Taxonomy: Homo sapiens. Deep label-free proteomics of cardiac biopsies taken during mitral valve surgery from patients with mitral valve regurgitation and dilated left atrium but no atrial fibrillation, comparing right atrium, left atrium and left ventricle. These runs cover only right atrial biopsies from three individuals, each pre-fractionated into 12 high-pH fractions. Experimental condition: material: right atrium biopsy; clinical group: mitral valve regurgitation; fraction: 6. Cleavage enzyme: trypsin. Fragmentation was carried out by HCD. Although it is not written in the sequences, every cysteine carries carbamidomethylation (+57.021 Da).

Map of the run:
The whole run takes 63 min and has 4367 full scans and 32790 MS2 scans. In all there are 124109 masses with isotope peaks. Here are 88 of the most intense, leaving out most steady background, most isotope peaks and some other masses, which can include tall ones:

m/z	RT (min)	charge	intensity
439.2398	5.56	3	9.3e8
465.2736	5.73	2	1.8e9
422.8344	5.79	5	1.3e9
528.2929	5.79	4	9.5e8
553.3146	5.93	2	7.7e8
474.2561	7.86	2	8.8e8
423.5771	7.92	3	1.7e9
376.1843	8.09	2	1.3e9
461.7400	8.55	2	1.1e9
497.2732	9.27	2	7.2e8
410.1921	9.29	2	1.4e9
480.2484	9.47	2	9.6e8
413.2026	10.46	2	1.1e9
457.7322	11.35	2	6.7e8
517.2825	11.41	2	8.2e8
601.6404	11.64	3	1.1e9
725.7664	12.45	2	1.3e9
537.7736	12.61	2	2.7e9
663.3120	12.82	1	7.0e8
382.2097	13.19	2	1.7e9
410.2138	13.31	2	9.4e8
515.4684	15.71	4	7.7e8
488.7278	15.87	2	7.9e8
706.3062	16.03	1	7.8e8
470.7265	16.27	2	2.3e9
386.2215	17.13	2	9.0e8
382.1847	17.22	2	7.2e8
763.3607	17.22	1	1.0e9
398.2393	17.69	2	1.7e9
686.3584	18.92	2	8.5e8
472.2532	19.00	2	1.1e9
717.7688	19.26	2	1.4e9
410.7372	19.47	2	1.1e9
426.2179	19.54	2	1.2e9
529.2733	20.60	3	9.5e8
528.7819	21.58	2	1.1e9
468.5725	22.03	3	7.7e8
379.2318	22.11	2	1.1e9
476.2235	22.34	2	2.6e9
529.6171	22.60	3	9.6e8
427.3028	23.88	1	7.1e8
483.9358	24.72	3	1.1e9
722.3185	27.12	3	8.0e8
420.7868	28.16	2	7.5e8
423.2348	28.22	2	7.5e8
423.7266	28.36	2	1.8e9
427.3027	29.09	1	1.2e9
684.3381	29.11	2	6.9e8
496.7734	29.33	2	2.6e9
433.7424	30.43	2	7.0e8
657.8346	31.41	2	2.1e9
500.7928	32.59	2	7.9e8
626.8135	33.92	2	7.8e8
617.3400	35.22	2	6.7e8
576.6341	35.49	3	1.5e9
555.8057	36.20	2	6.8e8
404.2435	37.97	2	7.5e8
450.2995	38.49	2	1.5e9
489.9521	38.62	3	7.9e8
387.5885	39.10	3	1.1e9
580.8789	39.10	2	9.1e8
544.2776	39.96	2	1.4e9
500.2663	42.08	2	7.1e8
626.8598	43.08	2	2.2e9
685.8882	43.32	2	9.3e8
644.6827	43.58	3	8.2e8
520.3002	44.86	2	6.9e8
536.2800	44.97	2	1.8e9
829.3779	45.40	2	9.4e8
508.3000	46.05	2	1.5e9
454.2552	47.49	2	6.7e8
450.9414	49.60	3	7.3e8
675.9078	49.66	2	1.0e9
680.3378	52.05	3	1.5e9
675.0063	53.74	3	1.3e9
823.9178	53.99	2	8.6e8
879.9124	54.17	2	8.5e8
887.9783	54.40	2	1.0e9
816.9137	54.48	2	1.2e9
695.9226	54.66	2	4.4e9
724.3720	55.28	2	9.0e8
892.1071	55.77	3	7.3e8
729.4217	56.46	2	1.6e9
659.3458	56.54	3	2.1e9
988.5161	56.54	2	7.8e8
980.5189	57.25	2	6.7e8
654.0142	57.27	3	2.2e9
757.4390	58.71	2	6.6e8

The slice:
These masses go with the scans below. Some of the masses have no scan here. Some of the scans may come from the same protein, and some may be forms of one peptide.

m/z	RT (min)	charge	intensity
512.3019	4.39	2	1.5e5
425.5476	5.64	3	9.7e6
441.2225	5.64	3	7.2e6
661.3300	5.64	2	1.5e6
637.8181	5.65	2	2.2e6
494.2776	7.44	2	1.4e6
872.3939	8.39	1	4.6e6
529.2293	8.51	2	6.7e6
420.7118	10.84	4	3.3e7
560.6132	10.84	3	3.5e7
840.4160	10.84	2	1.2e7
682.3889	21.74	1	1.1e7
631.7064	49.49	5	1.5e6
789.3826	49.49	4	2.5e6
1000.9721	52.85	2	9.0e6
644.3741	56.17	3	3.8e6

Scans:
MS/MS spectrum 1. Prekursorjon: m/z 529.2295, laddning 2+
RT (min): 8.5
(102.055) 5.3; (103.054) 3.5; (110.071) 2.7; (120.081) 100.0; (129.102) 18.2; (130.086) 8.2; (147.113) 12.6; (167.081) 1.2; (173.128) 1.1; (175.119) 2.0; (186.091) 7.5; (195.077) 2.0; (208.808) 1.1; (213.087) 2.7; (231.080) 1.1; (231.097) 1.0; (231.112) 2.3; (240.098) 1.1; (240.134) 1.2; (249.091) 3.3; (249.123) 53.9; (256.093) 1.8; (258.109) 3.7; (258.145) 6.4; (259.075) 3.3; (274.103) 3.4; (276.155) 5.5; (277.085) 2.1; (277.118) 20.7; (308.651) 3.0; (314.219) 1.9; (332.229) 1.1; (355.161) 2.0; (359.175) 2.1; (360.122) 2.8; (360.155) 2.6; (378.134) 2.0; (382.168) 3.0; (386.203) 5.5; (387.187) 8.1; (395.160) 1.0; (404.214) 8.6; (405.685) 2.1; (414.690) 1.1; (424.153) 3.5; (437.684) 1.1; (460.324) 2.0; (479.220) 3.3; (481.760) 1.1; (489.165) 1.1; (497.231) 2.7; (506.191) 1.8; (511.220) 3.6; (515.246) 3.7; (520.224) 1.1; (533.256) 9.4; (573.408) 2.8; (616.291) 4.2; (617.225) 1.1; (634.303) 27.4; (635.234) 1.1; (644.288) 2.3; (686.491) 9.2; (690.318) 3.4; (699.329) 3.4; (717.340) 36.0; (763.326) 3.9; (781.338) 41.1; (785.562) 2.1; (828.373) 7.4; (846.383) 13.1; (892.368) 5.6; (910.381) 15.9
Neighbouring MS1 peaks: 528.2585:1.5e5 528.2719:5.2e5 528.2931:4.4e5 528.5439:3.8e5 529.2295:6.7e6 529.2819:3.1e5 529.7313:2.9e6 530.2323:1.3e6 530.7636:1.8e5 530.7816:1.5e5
Best match: FEM[Oxidation]TEQEK [99%]
Protein: Sarcolemmal membrane-associated protein (SLMAP, Q14BN4)
Interpreted peaks: 120.08 imm F | 249.12 a2 | 781.34 y6 | 717.34 y6-CH4SO | 634.30 y5 | 277.12 b2 | 129.10 y1-H2O | 910.38 y7 | 846.38 y7-CH4SO | 147.11 y1 | 533.26 y4 | 404.21 y3 | 130.09 y1-NH3 | 387.19 y3-NH3 | 258.15 y2-H2O | 892.37 y7-H2O | 386.20 y3-H2O | 276.16 y2 | 102.06 imm E | 616.29 y5-H2O | 763.33 y6-H2O | 515.25 y4-H2O | 258.11 internal-EQ | 424.15 b3 | 259.08 internal-EM[Oxidation]-H2O | 249.09 internal-M[Oxidation]T | 308.65 y5-H2O 2+ | 382.17 y6-H2O 2+ | 360.12 internal-EM[Oxidation]T-H2O | 213.09 internal-TE-H2O | 497.23 parent-CH4SO 2+ | 360.16 b3-CH4SO | 277.09 internal-EM[Oxidation] | 378.13 internal-EM[Oxidation]T | 506.19 internal-M[Oxidation]TEQ | 520.22 parent-H2O 2+ | 240.10 internal-EQ-H2O | 231.08 internal-M[Oxidation]T-H2O | 231.10 internal-TE

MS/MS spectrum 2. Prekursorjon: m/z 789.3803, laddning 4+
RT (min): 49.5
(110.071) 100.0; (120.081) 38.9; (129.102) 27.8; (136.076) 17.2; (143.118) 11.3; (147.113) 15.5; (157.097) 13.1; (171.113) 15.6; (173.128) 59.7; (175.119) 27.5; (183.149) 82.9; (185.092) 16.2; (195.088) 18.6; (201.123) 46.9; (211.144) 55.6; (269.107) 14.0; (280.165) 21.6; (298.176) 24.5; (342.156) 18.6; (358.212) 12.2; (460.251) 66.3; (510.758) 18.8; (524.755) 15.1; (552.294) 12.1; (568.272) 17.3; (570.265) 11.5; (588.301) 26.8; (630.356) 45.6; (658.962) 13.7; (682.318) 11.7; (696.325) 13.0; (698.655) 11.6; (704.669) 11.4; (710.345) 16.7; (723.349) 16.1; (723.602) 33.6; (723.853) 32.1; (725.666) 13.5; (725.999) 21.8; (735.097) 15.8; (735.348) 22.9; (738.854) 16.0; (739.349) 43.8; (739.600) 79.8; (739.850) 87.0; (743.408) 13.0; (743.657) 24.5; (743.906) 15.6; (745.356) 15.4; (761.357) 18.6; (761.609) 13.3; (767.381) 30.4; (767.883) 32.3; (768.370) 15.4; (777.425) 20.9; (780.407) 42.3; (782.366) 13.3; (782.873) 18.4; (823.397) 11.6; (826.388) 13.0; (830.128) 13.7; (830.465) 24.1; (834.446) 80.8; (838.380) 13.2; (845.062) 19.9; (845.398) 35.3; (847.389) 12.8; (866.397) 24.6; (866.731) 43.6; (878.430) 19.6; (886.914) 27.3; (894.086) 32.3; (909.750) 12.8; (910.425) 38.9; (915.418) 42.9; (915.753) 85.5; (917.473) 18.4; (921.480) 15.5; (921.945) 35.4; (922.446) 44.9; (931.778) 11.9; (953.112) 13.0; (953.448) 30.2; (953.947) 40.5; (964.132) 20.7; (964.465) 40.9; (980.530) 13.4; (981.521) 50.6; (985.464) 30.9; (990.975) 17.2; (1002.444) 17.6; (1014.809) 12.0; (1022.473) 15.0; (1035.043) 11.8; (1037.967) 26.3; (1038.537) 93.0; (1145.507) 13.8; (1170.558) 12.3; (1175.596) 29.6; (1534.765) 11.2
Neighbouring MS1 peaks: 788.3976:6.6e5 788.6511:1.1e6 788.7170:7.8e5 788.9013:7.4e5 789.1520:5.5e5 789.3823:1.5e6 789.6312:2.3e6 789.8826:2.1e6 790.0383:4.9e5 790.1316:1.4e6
Best match: ISPLFGHLDMHSGAQSGPM[Oxidation]HGFGFGLPTSR [99%]
Protein: Branched-chain alpha-ketoacid dehydrogenase kinase (BCKDK, O14874)
Interpreted peaks: 110.07 imm H | 1038.54 y10 | 739.85 y28 4+ 13C2 | 915.75 y26 3+ 13C | 834.45 y8 | 739.60 y28 4+ 13C | 460.25 y4 | 173.13 a2 | 981.52 y9 | 201.12 b2 | 630.36 y6 | 922.45 y19-CH4SO 2+ 13C | 739.35 y28 4+ | 866.73 y25 3+ 13C | 915.42 y26 3+ | 953.95 y19 2+ | 120.08 imm F | 910.43 y18 2+ | 921.95 y19-CH4SO 2+ | 985.46 y28 3+ | 953.45 y27 3+ 13C | 1175.60 y11 | 175.12 y1 | 588.30 y11 2+ | 866.40 y25 3+ | 298.18 b3 | 726.00 y21 3+ 13C | 280.17 b3-H2O | 777.43 y7 | 878.43 y18-CH4SO 2+ | 342.16 internal-FGH | 782.87 y15 2+ 13C | 710.35 y13 2+ | 723.35 b14-H2O 2+ | 738.85 y14 2+ | 1022.47 y20 2+ | 1145.51 y22 2+ | 725.67 y21 3+ | 782.37 y15 2+ | 953.11 y27 3+ | 847.39 y24 3+ | 358.21 internal-PLF | 552.29 internal-PLFGH

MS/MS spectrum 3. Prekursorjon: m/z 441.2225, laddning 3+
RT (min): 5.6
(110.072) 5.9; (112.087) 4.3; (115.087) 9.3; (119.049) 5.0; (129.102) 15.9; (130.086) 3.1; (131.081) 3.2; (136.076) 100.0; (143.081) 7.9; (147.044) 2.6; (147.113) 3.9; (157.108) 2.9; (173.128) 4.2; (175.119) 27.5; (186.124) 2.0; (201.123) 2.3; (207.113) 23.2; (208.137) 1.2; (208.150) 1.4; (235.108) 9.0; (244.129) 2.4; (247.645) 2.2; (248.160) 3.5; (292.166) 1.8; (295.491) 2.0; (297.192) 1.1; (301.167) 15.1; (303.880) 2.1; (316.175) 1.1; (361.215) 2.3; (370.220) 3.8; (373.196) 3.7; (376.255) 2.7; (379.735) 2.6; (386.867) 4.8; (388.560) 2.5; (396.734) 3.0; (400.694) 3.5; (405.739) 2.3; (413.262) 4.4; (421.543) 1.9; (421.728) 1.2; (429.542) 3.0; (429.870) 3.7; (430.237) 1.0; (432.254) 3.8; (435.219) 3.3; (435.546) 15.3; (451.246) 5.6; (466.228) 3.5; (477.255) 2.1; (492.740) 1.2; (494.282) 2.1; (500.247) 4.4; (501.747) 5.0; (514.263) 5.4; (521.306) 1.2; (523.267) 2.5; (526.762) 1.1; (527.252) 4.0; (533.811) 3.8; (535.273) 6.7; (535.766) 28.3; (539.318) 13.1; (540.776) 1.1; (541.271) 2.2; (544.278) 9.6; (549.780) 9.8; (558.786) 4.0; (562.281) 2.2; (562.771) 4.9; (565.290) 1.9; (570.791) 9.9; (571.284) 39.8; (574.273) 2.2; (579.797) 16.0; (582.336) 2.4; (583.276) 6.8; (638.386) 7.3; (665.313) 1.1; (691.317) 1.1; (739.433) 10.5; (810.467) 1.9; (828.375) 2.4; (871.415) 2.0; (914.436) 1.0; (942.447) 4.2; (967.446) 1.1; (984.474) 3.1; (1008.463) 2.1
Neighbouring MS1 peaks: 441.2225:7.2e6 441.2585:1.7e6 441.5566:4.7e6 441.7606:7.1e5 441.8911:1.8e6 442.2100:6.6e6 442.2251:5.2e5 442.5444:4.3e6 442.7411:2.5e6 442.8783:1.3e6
Best match: YAADRNHYRR [99%]
Protein: Y-box-binding protein 1 (YBX1, P67809)
Interpreted peaks: 136.08 imm Y | 571.28 y9-NH3 2+ | 535.77 y8-NH3 2+ | 175.12 y1 | 207.11 a2 | 579.80 y9 2+ | 435.55 parent-NH3 3+ | 570.79 y9-H2O 2+ | 544.28 y8 2+ | 115.09 internal-AA-CO | 235.11 b2 | 143.08 internal-AA | 535.27 y8-H2O 2+ | 110.07 imm H | 451.25 y6 2+ | 386.87 y9 3+ | 500.25 y7-NH3 2+ | 112.09 imm R-NH3 | 373.20 y5 2+ | 435.22 parent-H2O 3+ | 157.11 y1-H2O | 828.38 b7 | 247.65 y3 2+ | 574.27 b9 2+ | 477.26 y3-NH3 | 494.28 y3 | 316.18 y4 2+ | 691.32 b6

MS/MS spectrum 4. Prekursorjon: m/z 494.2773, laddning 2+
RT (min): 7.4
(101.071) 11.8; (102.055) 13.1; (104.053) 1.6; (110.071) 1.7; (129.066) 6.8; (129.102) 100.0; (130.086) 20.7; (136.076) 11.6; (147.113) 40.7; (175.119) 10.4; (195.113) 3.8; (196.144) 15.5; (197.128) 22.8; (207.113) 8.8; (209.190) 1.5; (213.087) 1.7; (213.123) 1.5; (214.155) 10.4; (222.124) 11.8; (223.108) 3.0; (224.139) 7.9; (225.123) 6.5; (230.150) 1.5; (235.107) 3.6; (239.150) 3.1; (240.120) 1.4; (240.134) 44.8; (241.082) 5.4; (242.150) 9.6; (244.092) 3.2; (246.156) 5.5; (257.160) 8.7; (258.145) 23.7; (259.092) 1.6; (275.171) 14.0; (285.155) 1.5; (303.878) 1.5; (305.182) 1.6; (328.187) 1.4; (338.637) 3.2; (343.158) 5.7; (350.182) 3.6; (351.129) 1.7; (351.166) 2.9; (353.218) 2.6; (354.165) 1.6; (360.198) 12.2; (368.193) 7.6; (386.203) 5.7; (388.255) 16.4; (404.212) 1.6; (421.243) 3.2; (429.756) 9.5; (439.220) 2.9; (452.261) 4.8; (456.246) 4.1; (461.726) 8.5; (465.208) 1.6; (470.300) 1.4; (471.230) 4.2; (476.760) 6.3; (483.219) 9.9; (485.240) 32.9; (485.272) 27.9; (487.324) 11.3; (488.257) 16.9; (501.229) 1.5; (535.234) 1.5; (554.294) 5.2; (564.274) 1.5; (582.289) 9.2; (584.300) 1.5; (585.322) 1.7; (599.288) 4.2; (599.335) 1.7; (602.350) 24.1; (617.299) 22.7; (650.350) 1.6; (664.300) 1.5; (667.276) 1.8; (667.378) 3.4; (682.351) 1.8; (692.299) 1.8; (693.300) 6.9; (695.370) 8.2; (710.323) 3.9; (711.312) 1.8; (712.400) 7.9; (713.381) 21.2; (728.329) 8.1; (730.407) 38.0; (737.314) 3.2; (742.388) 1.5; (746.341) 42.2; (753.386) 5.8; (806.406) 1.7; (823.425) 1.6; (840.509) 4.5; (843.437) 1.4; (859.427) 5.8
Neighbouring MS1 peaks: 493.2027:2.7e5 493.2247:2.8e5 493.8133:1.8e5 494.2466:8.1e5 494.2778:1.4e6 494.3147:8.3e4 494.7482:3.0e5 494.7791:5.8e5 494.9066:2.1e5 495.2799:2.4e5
Best match: EKQDVLQK [99%]
Protein: Thyroid receptor-interacting protein 11 (TRIP11, Q15643)
Interpreted peaks: 129.10 y1-H2O | 240.13 b2-H2O | 147.11 y1 | 730.41 y6 | 485.27 parent-H2O 2+ | 602.35 y5 | 258.15 b2 | 713.38 b6 | 130.09 y1-NH3 | 388.26 y3 | 275.17 y2 | 102.06 a1 | 101.07 imm Q | 487.32 y4 | 214.16 internal-LQ-CO | 483.22 b4-H2O | 242.15 internal-LQ | 429.76 y7 2+ | 582.29 b5-H2O | 257.16 y2-H2O | 695.37 b6-H2O | 712.40 y6-H2O | 368.19 b3-H2O | 343.16 internal-QDV | 386.20 b3 | 456.25 internal-QDVL | 421.24 y7-NH3 2+ | 244.09 internal-QD | 585.32 y5-NH3 | 823.43 b7-H2O | 501.23 b4 | 230.15 a2 | 328.19 internal-DVL | 470.30 y4-NH3

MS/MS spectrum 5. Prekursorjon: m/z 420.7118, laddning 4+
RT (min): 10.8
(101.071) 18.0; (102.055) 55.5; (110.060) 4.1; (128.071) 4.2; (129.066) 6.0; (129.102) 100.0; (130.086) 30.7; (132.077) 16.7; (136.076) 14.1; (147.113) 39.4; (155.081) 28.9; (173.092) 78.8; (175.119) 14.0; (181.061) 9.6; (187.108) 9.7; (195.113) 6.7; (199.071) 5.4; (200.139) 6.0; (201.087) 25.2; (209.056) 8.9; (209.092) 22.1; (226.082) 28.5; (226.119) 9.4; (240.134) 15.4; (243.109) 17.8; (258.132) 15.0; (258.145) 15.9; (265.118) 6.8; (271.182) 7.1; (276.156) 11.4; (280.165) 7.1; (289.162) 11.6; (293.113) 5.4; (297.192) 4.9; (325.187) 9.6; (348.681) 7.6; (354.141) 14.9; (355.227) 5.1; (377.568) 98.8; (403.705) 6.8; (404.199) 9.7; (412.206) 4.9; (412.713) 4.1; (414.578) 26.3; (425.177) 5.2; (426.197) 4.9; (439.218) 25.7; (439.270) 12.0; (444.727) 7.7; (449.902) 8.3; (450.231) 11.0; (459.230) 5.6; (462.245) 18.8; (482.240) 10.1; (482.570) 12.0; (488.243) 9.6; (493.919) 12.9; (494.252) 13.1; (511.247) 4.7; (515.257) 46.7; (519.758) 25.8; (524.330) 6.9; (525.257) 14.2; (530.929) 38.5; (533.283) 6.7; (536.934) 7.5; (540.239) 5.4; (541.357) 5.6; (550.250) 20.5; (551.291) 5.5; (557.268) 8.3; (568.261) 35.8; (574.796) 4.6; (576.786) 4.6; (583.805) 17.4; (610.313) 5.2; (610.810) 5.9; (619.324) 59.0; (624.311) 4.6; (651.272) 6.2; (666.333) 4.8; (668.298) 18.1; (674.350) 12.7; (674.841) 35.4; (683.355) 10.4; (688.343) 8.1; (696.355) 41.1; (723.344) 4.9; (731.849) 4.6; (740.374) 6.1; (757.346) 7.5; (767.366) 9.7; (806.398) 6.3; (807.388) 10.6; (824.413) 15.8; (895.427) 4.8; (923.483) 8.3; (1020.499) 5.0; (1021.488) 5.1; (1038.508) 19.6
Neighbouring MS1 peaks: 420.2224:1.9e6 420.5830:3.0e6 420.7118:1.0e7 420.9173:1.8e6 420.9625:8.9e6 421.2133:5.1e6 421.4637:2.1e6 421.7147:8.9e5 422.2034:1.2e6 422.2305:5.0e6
Best match: AENQAKDVQKEYEK [99%]
Protein: Sarcolemmal membrane-associated protein (SLMAP, Q14BN4)
Interpreted peaks: 129.10 y1-H2O | 173.09 a2 | 619.32 y10 2+ | 102.06 imm E | 696.36 y5 | 147.11 y1 | 568.26 y4 | 674.84 y11-NH3 2+ | 130.09 y1-NH3 | 519.76 y8 2+ | 439.22 y3 | 201.09 b2 | 550.25 y4-H2O | 1038.51 y8 | 462.25 y7 2+ | 101.07 imm Q | 243.11 internal-NQ | 583.81 y9 2+ | 258.15 y2-H2O | 824.41 y6 | 136.08 imm Y | 494.25 y12 3+ 13C | 493.92 y12 3+ | 674.35 y11-H2O 2+ | 276.16 y2 | 807.39 y6-NH3 | 683.36 y11 2+ | 404.20 y6-NH3 2+ | 767.37 b13 2+ | 923.48 y7 | 348.68 y5 2+ | 536.93 y13 3+ | 757.35 b7 | 265.12 internal-EY-CO | 403.71 y6-H2O 2+ | 806.40 y6-H2O | 740.37 y12 2+ | 200.14 internal-AK | 610.81 y10-NH3 2+ | 293.11 internal-EY | 610.31 y10-H2O 2+ | 425.18 b4-H2O | 1021.49 y8-NH3 | 1020.50 y8-H2O | 511.25 y8-NH3 2+ | 624.31 b6-H2O | 574.80 y9-H2O 2+ | 412.71 y6 2+

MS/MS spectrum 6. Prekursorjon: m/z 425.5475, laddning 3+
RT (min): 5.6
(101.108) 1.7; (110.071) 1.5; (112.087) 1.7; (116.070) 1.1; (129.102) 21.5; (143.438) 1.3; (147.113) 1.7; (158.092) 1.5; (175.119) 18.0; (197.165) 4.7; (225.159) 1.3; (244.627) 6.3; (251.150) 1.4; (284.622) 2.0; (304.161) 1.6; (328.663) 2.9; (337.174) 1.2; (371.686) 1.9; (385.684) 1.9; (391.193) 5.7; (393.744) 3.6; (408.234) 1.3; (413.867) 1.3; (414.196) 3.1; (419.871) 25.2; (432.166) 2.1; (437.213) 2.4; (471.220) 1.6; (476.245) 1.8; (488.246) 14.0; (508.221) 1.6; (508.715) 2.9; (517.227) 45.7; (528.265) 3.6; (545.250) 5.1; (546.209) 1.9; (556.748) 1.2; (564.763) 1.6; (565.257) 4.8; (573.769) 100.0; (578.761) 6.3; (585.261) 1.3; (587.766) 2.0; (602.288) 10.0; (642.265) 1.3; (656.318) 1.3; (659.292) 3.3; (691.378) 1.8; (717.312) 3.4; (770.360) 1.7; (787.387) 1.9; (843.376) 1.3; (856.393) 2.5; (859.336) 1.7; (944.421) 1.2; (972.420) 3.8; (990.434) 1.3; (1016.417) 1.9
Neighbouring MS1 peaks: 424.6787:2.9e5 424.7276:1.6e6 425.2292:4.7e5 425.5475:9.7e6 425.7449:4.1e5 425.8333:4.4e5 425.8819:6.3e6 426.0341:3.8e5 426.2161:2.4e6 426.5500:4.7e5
Best match: KLCRDNPSER [99%]
Protein: cGMP-dependent protein kinase 1 (PRKG1, Q13976)
Interpreted peaks: 573.77 y9 2+ | 517.23 y8 2+ | 419.87 parent-NH3 3+ | 175.12 y1 | 488.25 y4 | 602.29 y5 | 244.63 y4 2+ | 391.19 y3 | 545.25 internal-LCRD | 565.26 y9-NH3 2+ | 717.31 y6 | 328.66 b5-NH3 2+ | 508.72 y8-NH3 2+ | 856.39 y7-NH3 | 437.21 y7 2+ | 432.17 internal-CRD | 1016.42 y8-NH3 | 385.68 b6-NH3 2+ | 546.21 internal-CRDN | 787.39 b6 | 770.36 b6-NH3 | 101.11 a1 | 112.09 imm R-NH3 | 471.22 y4-NH3 | 304.16 y2 | 564.76 y9-H2O 2+ | 508.22 y8-H2O 2+ | 158.09 y1-NH3 | 656.32 b5-NH3 | 225.16 b2-NH3 | 585.26 y5-NH3 | 337.17 b5 2+

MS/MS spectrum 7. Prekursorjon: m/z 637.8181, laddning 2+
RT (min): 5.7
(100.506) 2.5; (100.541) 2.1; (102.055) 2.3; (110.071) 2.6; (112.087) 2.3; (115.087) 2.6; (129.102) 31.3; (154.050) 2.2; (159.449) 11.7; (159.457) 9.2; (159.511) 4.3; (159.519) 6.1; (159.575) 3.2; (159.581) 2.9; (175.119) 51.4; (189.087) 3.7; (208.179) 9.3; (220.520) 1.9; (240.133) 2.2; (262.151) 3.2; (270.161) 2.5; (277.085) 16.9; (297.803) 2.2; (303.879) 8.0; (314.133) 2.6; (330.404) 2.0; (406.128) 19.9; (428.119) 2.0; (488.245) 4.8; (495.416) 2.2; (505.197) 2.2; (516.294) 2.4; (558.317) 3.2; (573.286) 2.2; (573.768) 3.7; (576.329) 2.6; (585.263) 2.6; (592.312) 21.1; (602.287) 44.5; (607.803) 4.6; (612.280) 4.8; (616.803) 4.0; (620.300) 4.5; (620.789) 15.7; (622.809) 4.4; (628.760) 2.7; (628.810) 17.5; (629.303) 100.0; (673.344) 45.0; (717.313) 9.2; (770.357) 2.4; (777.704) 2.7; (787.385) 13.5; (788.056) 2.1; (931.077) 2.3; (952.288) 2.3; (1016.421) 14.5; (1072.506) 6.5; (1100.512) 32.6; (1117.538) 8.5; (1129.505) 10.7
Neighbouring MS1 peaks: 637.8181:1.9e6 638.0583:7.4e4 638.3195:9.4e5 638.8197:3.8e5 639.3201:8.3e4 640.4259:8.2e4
The same neutral mass as scan 6, in a different charge state and at about the same time. The peaks in common include that scan's b6, y1, y4, y5, y6 and y9 2+.
Best match: KLCRDNPSER [99%]
Protein: cGMP-dependent protein kinase 1 (PRKG1, Q13976)
Interpreted peaks: 629.30 parent-NH3 2+ | 175.12 y1 | 673.34 b5 | 602.29 y5 | 1100.51 b9 | 628.81 parent-H2O 2+ | 1016.42 y8-NH3 | 787.39 b6 | 1129.51 y9-NH3 | 717.31 y6 | 488.25 y4 | 573.77 y9 2+ | 558.32 b4 | 314.13 internal-PSE | 585.26 y5-NH3 | 770.36 b6-NH3 | 112.09 imm R-NH3 | 102.06 imm E

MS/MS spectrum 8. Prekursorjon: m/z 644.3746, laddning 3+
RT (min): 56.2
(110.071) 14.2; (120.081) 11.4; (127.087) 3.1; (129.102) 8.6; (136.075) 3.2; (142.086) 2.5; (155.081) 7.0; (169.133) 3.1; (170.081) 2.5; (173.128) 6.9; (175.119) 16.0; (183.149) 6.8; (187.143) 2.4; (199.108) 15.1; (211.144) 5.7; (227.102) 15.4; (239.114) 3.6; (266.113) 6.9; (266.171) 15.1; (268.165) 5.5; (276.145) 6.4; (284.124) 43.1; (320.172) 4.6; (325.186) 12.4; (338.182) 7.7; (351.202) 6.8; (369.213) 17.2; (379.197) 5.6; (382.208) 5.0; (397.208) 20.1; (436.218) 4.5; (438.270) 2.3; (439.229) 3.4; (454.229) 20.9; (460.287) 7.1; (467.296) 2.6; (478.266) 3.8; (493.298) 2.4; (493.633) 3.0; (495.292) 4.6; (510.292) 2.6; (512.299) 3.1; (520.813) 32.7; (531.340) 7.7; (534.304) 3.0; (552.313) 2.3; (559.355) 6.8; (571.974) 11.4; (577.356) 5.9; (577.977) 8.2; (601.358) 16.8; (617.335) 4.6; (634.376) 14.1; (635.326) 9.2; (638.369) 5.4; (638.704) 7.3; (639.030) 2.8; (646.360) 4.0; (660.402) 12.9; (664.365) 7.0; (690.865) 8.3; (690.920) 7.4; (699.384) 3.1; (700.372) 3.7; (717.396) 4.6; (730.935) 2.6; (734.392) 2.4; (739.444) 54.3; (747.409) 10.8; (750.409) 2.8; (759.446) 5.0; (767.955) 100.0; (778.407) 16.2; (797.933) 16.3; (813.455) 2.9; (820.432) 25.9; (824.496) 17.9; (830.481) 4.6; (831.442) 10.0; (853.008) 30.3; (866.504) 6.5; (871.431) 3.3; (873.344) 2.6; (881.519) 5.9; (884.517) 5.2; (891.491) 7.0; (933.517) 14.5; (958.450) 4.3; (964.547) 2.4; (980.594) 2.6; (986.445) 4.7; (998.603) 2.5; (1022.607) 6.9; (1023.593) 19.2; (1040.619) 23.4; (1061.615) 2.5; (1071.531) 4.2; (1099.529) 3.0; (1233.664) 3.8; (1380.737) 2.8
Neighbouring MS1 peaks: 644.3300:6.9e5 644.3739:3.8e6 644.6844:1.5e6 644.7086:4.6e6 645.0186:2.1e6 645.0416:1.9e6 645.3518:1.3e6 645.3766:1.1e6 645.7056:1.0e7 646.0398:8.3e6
Best match: not identified

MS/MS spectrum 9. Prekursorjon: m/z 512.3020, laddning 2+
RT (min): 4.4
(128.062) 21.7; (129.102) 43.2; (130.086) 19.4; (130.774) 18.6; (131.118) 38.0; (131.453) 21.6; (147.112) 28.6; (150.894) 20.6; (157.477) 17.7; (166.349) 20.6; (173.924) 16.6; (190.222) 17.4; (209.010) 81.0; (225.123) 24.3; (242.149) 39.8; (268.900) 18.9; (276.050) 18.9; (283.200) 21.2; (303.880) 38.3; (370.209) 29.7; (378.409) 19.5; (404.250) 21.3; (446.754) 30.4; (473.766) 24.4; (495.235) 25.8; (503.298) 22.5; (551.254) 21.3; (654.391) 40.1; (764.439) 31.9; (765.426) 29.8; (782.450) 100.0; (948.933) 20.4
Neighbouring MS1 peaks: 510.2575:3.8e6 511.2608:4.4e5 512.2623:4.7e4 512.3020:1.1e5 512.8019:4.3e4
Best match: LQQLHKEK [95%]
Protein: Pleckstrin homology domain-containing family A member 5 (PLEKHA5, Q9HAU0)
Interpreted peaks: 782.45 y6 | 129.10 y1-H2O | 654.39 y5 | 242.15 b2 | 764.44 y6-H2O | 446.75 y7-H2O 2+ | 765.43 y6-NH3 | 370.21 b3 | 147.11 y1 | 225.12 b2-NH3 | 503.30 parent-H2O 2+ | 404.25 y3 | 130.09 y1-NH3

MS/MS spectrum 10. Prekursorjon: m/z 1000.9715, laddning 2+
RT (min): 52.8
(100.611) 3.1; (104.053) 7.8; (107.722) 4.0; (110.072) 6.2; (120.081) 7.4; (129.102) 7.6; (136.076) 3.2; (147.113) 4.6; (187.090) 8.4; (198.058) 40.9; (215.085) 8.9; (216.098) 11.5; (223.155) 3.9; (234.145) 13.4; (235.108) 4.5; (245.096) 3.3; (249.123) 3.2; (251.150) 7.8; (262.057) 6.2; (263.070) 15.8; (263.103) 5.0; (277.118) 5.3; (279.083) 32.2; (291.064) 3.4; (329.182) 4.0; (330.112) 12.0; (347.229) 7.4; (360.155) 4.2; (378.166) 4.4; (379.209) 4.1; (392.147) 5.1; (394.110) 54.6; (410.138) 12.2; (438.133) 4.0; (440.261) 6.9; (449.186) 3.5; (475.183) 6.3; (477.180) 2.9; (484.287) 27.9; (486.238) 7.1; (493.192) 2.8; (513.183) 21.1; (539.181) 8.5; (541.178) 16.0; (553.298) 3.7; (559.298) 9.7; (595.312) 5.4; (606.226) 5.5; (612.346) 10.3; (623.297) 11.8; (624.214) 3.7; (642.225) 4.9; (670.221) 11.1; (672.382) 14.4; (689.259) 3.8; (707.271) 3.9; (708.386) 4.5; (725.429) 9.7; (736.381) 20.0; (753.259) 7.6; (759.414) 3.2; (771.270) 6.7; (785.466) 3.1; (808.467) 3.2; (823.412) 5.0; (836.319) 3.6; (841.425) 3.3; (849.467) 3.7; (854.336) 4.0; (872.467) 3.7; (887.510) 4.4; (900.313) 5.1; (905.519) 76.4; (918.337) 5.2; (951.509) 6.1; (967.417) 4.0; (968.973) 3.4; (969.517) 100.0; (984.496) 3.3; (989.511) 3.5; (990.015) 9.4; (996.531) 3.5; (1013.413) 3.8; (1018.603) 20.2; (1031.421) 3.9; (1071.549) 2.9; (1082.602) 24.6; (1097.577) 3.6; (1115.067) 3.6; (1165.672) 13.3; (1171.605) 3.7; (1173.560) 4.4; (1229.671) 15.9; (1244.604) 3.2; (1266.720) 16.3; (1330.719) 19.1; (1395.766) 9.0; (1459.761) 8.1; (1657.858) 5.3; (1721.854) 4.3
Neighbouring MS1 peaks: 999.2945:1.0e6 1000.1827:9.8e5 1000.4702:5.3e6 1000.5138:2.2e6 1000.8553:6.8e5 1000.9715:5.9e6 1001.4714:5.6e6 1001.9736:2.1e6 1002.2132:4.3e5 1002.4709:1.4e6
Best match: unknown

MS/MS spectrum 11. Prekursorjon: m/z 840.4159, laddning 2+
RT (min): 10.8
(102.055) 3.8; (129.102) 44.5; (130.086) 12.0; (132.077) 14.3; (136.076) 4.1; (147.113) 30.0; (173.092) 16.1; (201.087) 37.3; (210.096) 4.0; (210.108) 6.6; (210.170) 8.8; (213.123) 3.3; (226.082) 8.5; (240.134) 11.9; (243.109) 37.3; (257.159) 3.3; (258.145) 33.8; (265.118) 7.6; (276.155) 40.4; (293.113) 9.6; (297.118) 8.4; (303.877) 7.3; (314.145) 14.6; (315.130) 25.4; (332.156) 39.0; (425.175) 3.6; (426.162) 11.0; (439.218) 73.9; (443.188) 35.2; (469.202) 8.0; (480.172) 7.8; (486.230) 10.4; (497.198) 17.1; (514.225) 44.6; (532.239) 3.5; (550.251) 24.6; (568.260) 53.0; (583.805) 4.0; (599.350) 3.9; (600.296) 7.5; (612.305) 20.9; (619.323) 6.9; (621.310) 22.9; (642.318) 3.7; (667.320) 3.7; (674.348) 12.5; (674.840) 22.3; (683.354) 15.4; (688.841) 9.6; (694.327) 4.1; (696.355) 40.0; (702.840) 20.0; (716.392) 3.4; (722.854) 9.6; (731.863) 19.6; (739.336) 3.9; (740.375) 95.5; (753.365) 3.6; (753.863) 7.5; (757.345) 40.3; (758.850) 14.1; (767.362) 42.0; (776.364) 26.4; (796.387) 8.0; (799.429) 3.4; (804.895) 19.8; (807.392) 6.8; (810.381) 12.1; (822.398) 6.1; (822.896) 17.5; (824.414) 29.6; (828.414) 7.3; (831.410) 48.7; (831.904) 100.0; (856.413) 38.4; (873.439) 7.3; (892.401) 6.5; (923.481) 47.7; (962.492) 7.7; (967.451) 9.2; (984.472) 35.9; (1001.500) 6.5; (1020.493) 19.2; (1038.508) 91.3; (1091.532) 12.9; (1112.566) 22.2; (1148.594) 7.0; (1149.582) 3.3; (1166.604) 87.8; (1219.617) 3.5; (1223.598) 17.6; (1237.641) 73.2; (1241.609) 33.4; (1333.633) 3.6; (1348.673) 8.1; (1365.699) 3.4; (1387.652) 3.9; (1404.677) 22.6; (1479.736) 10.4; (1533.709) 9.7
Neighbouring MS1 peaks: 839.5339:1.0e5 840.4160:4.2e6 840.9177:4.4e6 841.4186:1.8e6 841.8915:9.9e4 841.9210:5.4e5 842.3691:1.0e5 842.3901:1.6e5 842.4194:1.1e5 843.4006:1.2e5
Same neutral mass as scan 5, at another charge and at about the same time. Recurring here: scan 5's y5, y6, y7, y8, y9 2+, y10 2+, y11 2+ and y12 2+.
Best match: AENQAKDVQKEYEK [99%]
Protein: Sarcolemmal membrane-associated protein (SLMAP, Q14BN4)
Interpreted peaks: 831.90 parent-NH3 2+ | 740.38 y12 2+ | 1038.51 y8 | 1166.60 y9 | 439.22 y3 | 1237.64 y10 | 568.26 y4 | 831.41 parent-H2O 2+ | 923.48 y7 | 514.23 b5 | 129.10 y1-H2O | 767.36 b13 2+ | 276.16 y2 | 757.35 b7 | 696.36 y5 | 856.41 b8 | 201.09 b2 | 243.11 internal-NQ | 984.47 b9 | 443.19 b4 | 258.15 y2-H2O | 1241.61 b11 | 147.11 y1 | 824.41 y6 | 315.13 b3 | 550.25 y4-H2O | 621.31 b11 2+ | 1404.68 b12 | 674.84 y11-NH3 2+ | 1112.57 b10 | 612.31 b11-H2O 2+ | 702.84 b12 2+ | 804.90 y13 2+ | 731.86 y12-NH3 2+ | 1020.49 y8-H2O | 1223.60 b11-H2O | 497.20 b5-NH3 | 173.09 a2 | 683.35 y11 2+ | 314.15 internal-NQA | 758.85 b13-NH3 2+ | 674.35 y11-H2O 2+ | 130.09 y1-NH3 | 426.16 b4-NH3 | 1479.74 y12 | 486.23 a5 | 1533.71 b13 | 293.11 internal-EY | 967.45 b9-NH3 | 297.12 b3-H2O | 1348.67 y11-NH3 | 796.39 y13-NH3 2+ | 265.12 internal-EY-CO | 828.41 a8 | 1148.59 y9-H2O | 619.32 y10 2+ | 807.39 y6-NH3 | 136.08 imm Y | 694.33 b12-NH3 2+ | 583.81 y9 2+ | 1387.65 b12-NH3 | 739.34 b7-H2O | 102.06 imm E | 642.32 b6 | 425.18 b4-H2O | 1365.70 y11 | 257.16 internal-QK | 1149.58 y9-NH3

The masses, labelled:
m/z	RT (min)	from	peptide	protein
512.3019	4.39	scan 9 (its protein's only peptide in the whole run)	LQQLHKEK	PLEKHA5 (rests on one peptide)
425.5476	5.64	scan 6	KLCRDNPSER	PRKG1
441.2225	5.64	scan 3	YAADRNHYRR	YBX1
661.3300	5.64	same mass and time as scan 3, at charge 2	YAADRNHYRR	YBX1
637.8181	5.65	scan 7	KLCRDNPSER	PRKG1
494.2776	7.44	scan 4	EKQDVLQK	TRIP11
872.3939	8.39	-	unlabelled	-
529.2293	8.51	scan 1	FEM[Oxidation]TEQEK	SLMAP
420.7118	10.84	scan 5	AENQAKDVQKEYEK	SLMAP
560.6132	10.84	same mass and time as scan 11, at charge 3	AENQAKDVQKEYEK	SLMAP
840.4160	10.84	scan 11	AENQAKDVQKEYEK	SLMAP
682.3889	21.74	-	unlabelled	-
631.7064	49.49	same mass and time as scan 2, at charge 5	ISPLFGHLDMHSGAQSGPM[Oxidation]HGFGFGLPTSR	BCKDK
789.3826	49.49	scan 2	ISPLFGHLDMHSGAQSGPM[Oxidation]HGFGFGLPTSR	BCKDK
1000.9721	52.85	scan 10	unlabelled	-
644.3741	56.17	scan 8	unlabelled	-

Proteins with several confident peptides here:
- Scans 1, 5 and 11: 2 peptides of Sarcolemmal membrane-associated protein (SLMAP, Q14BN4). These scans cover residues 743-756 and 768-775 of its 828 residues.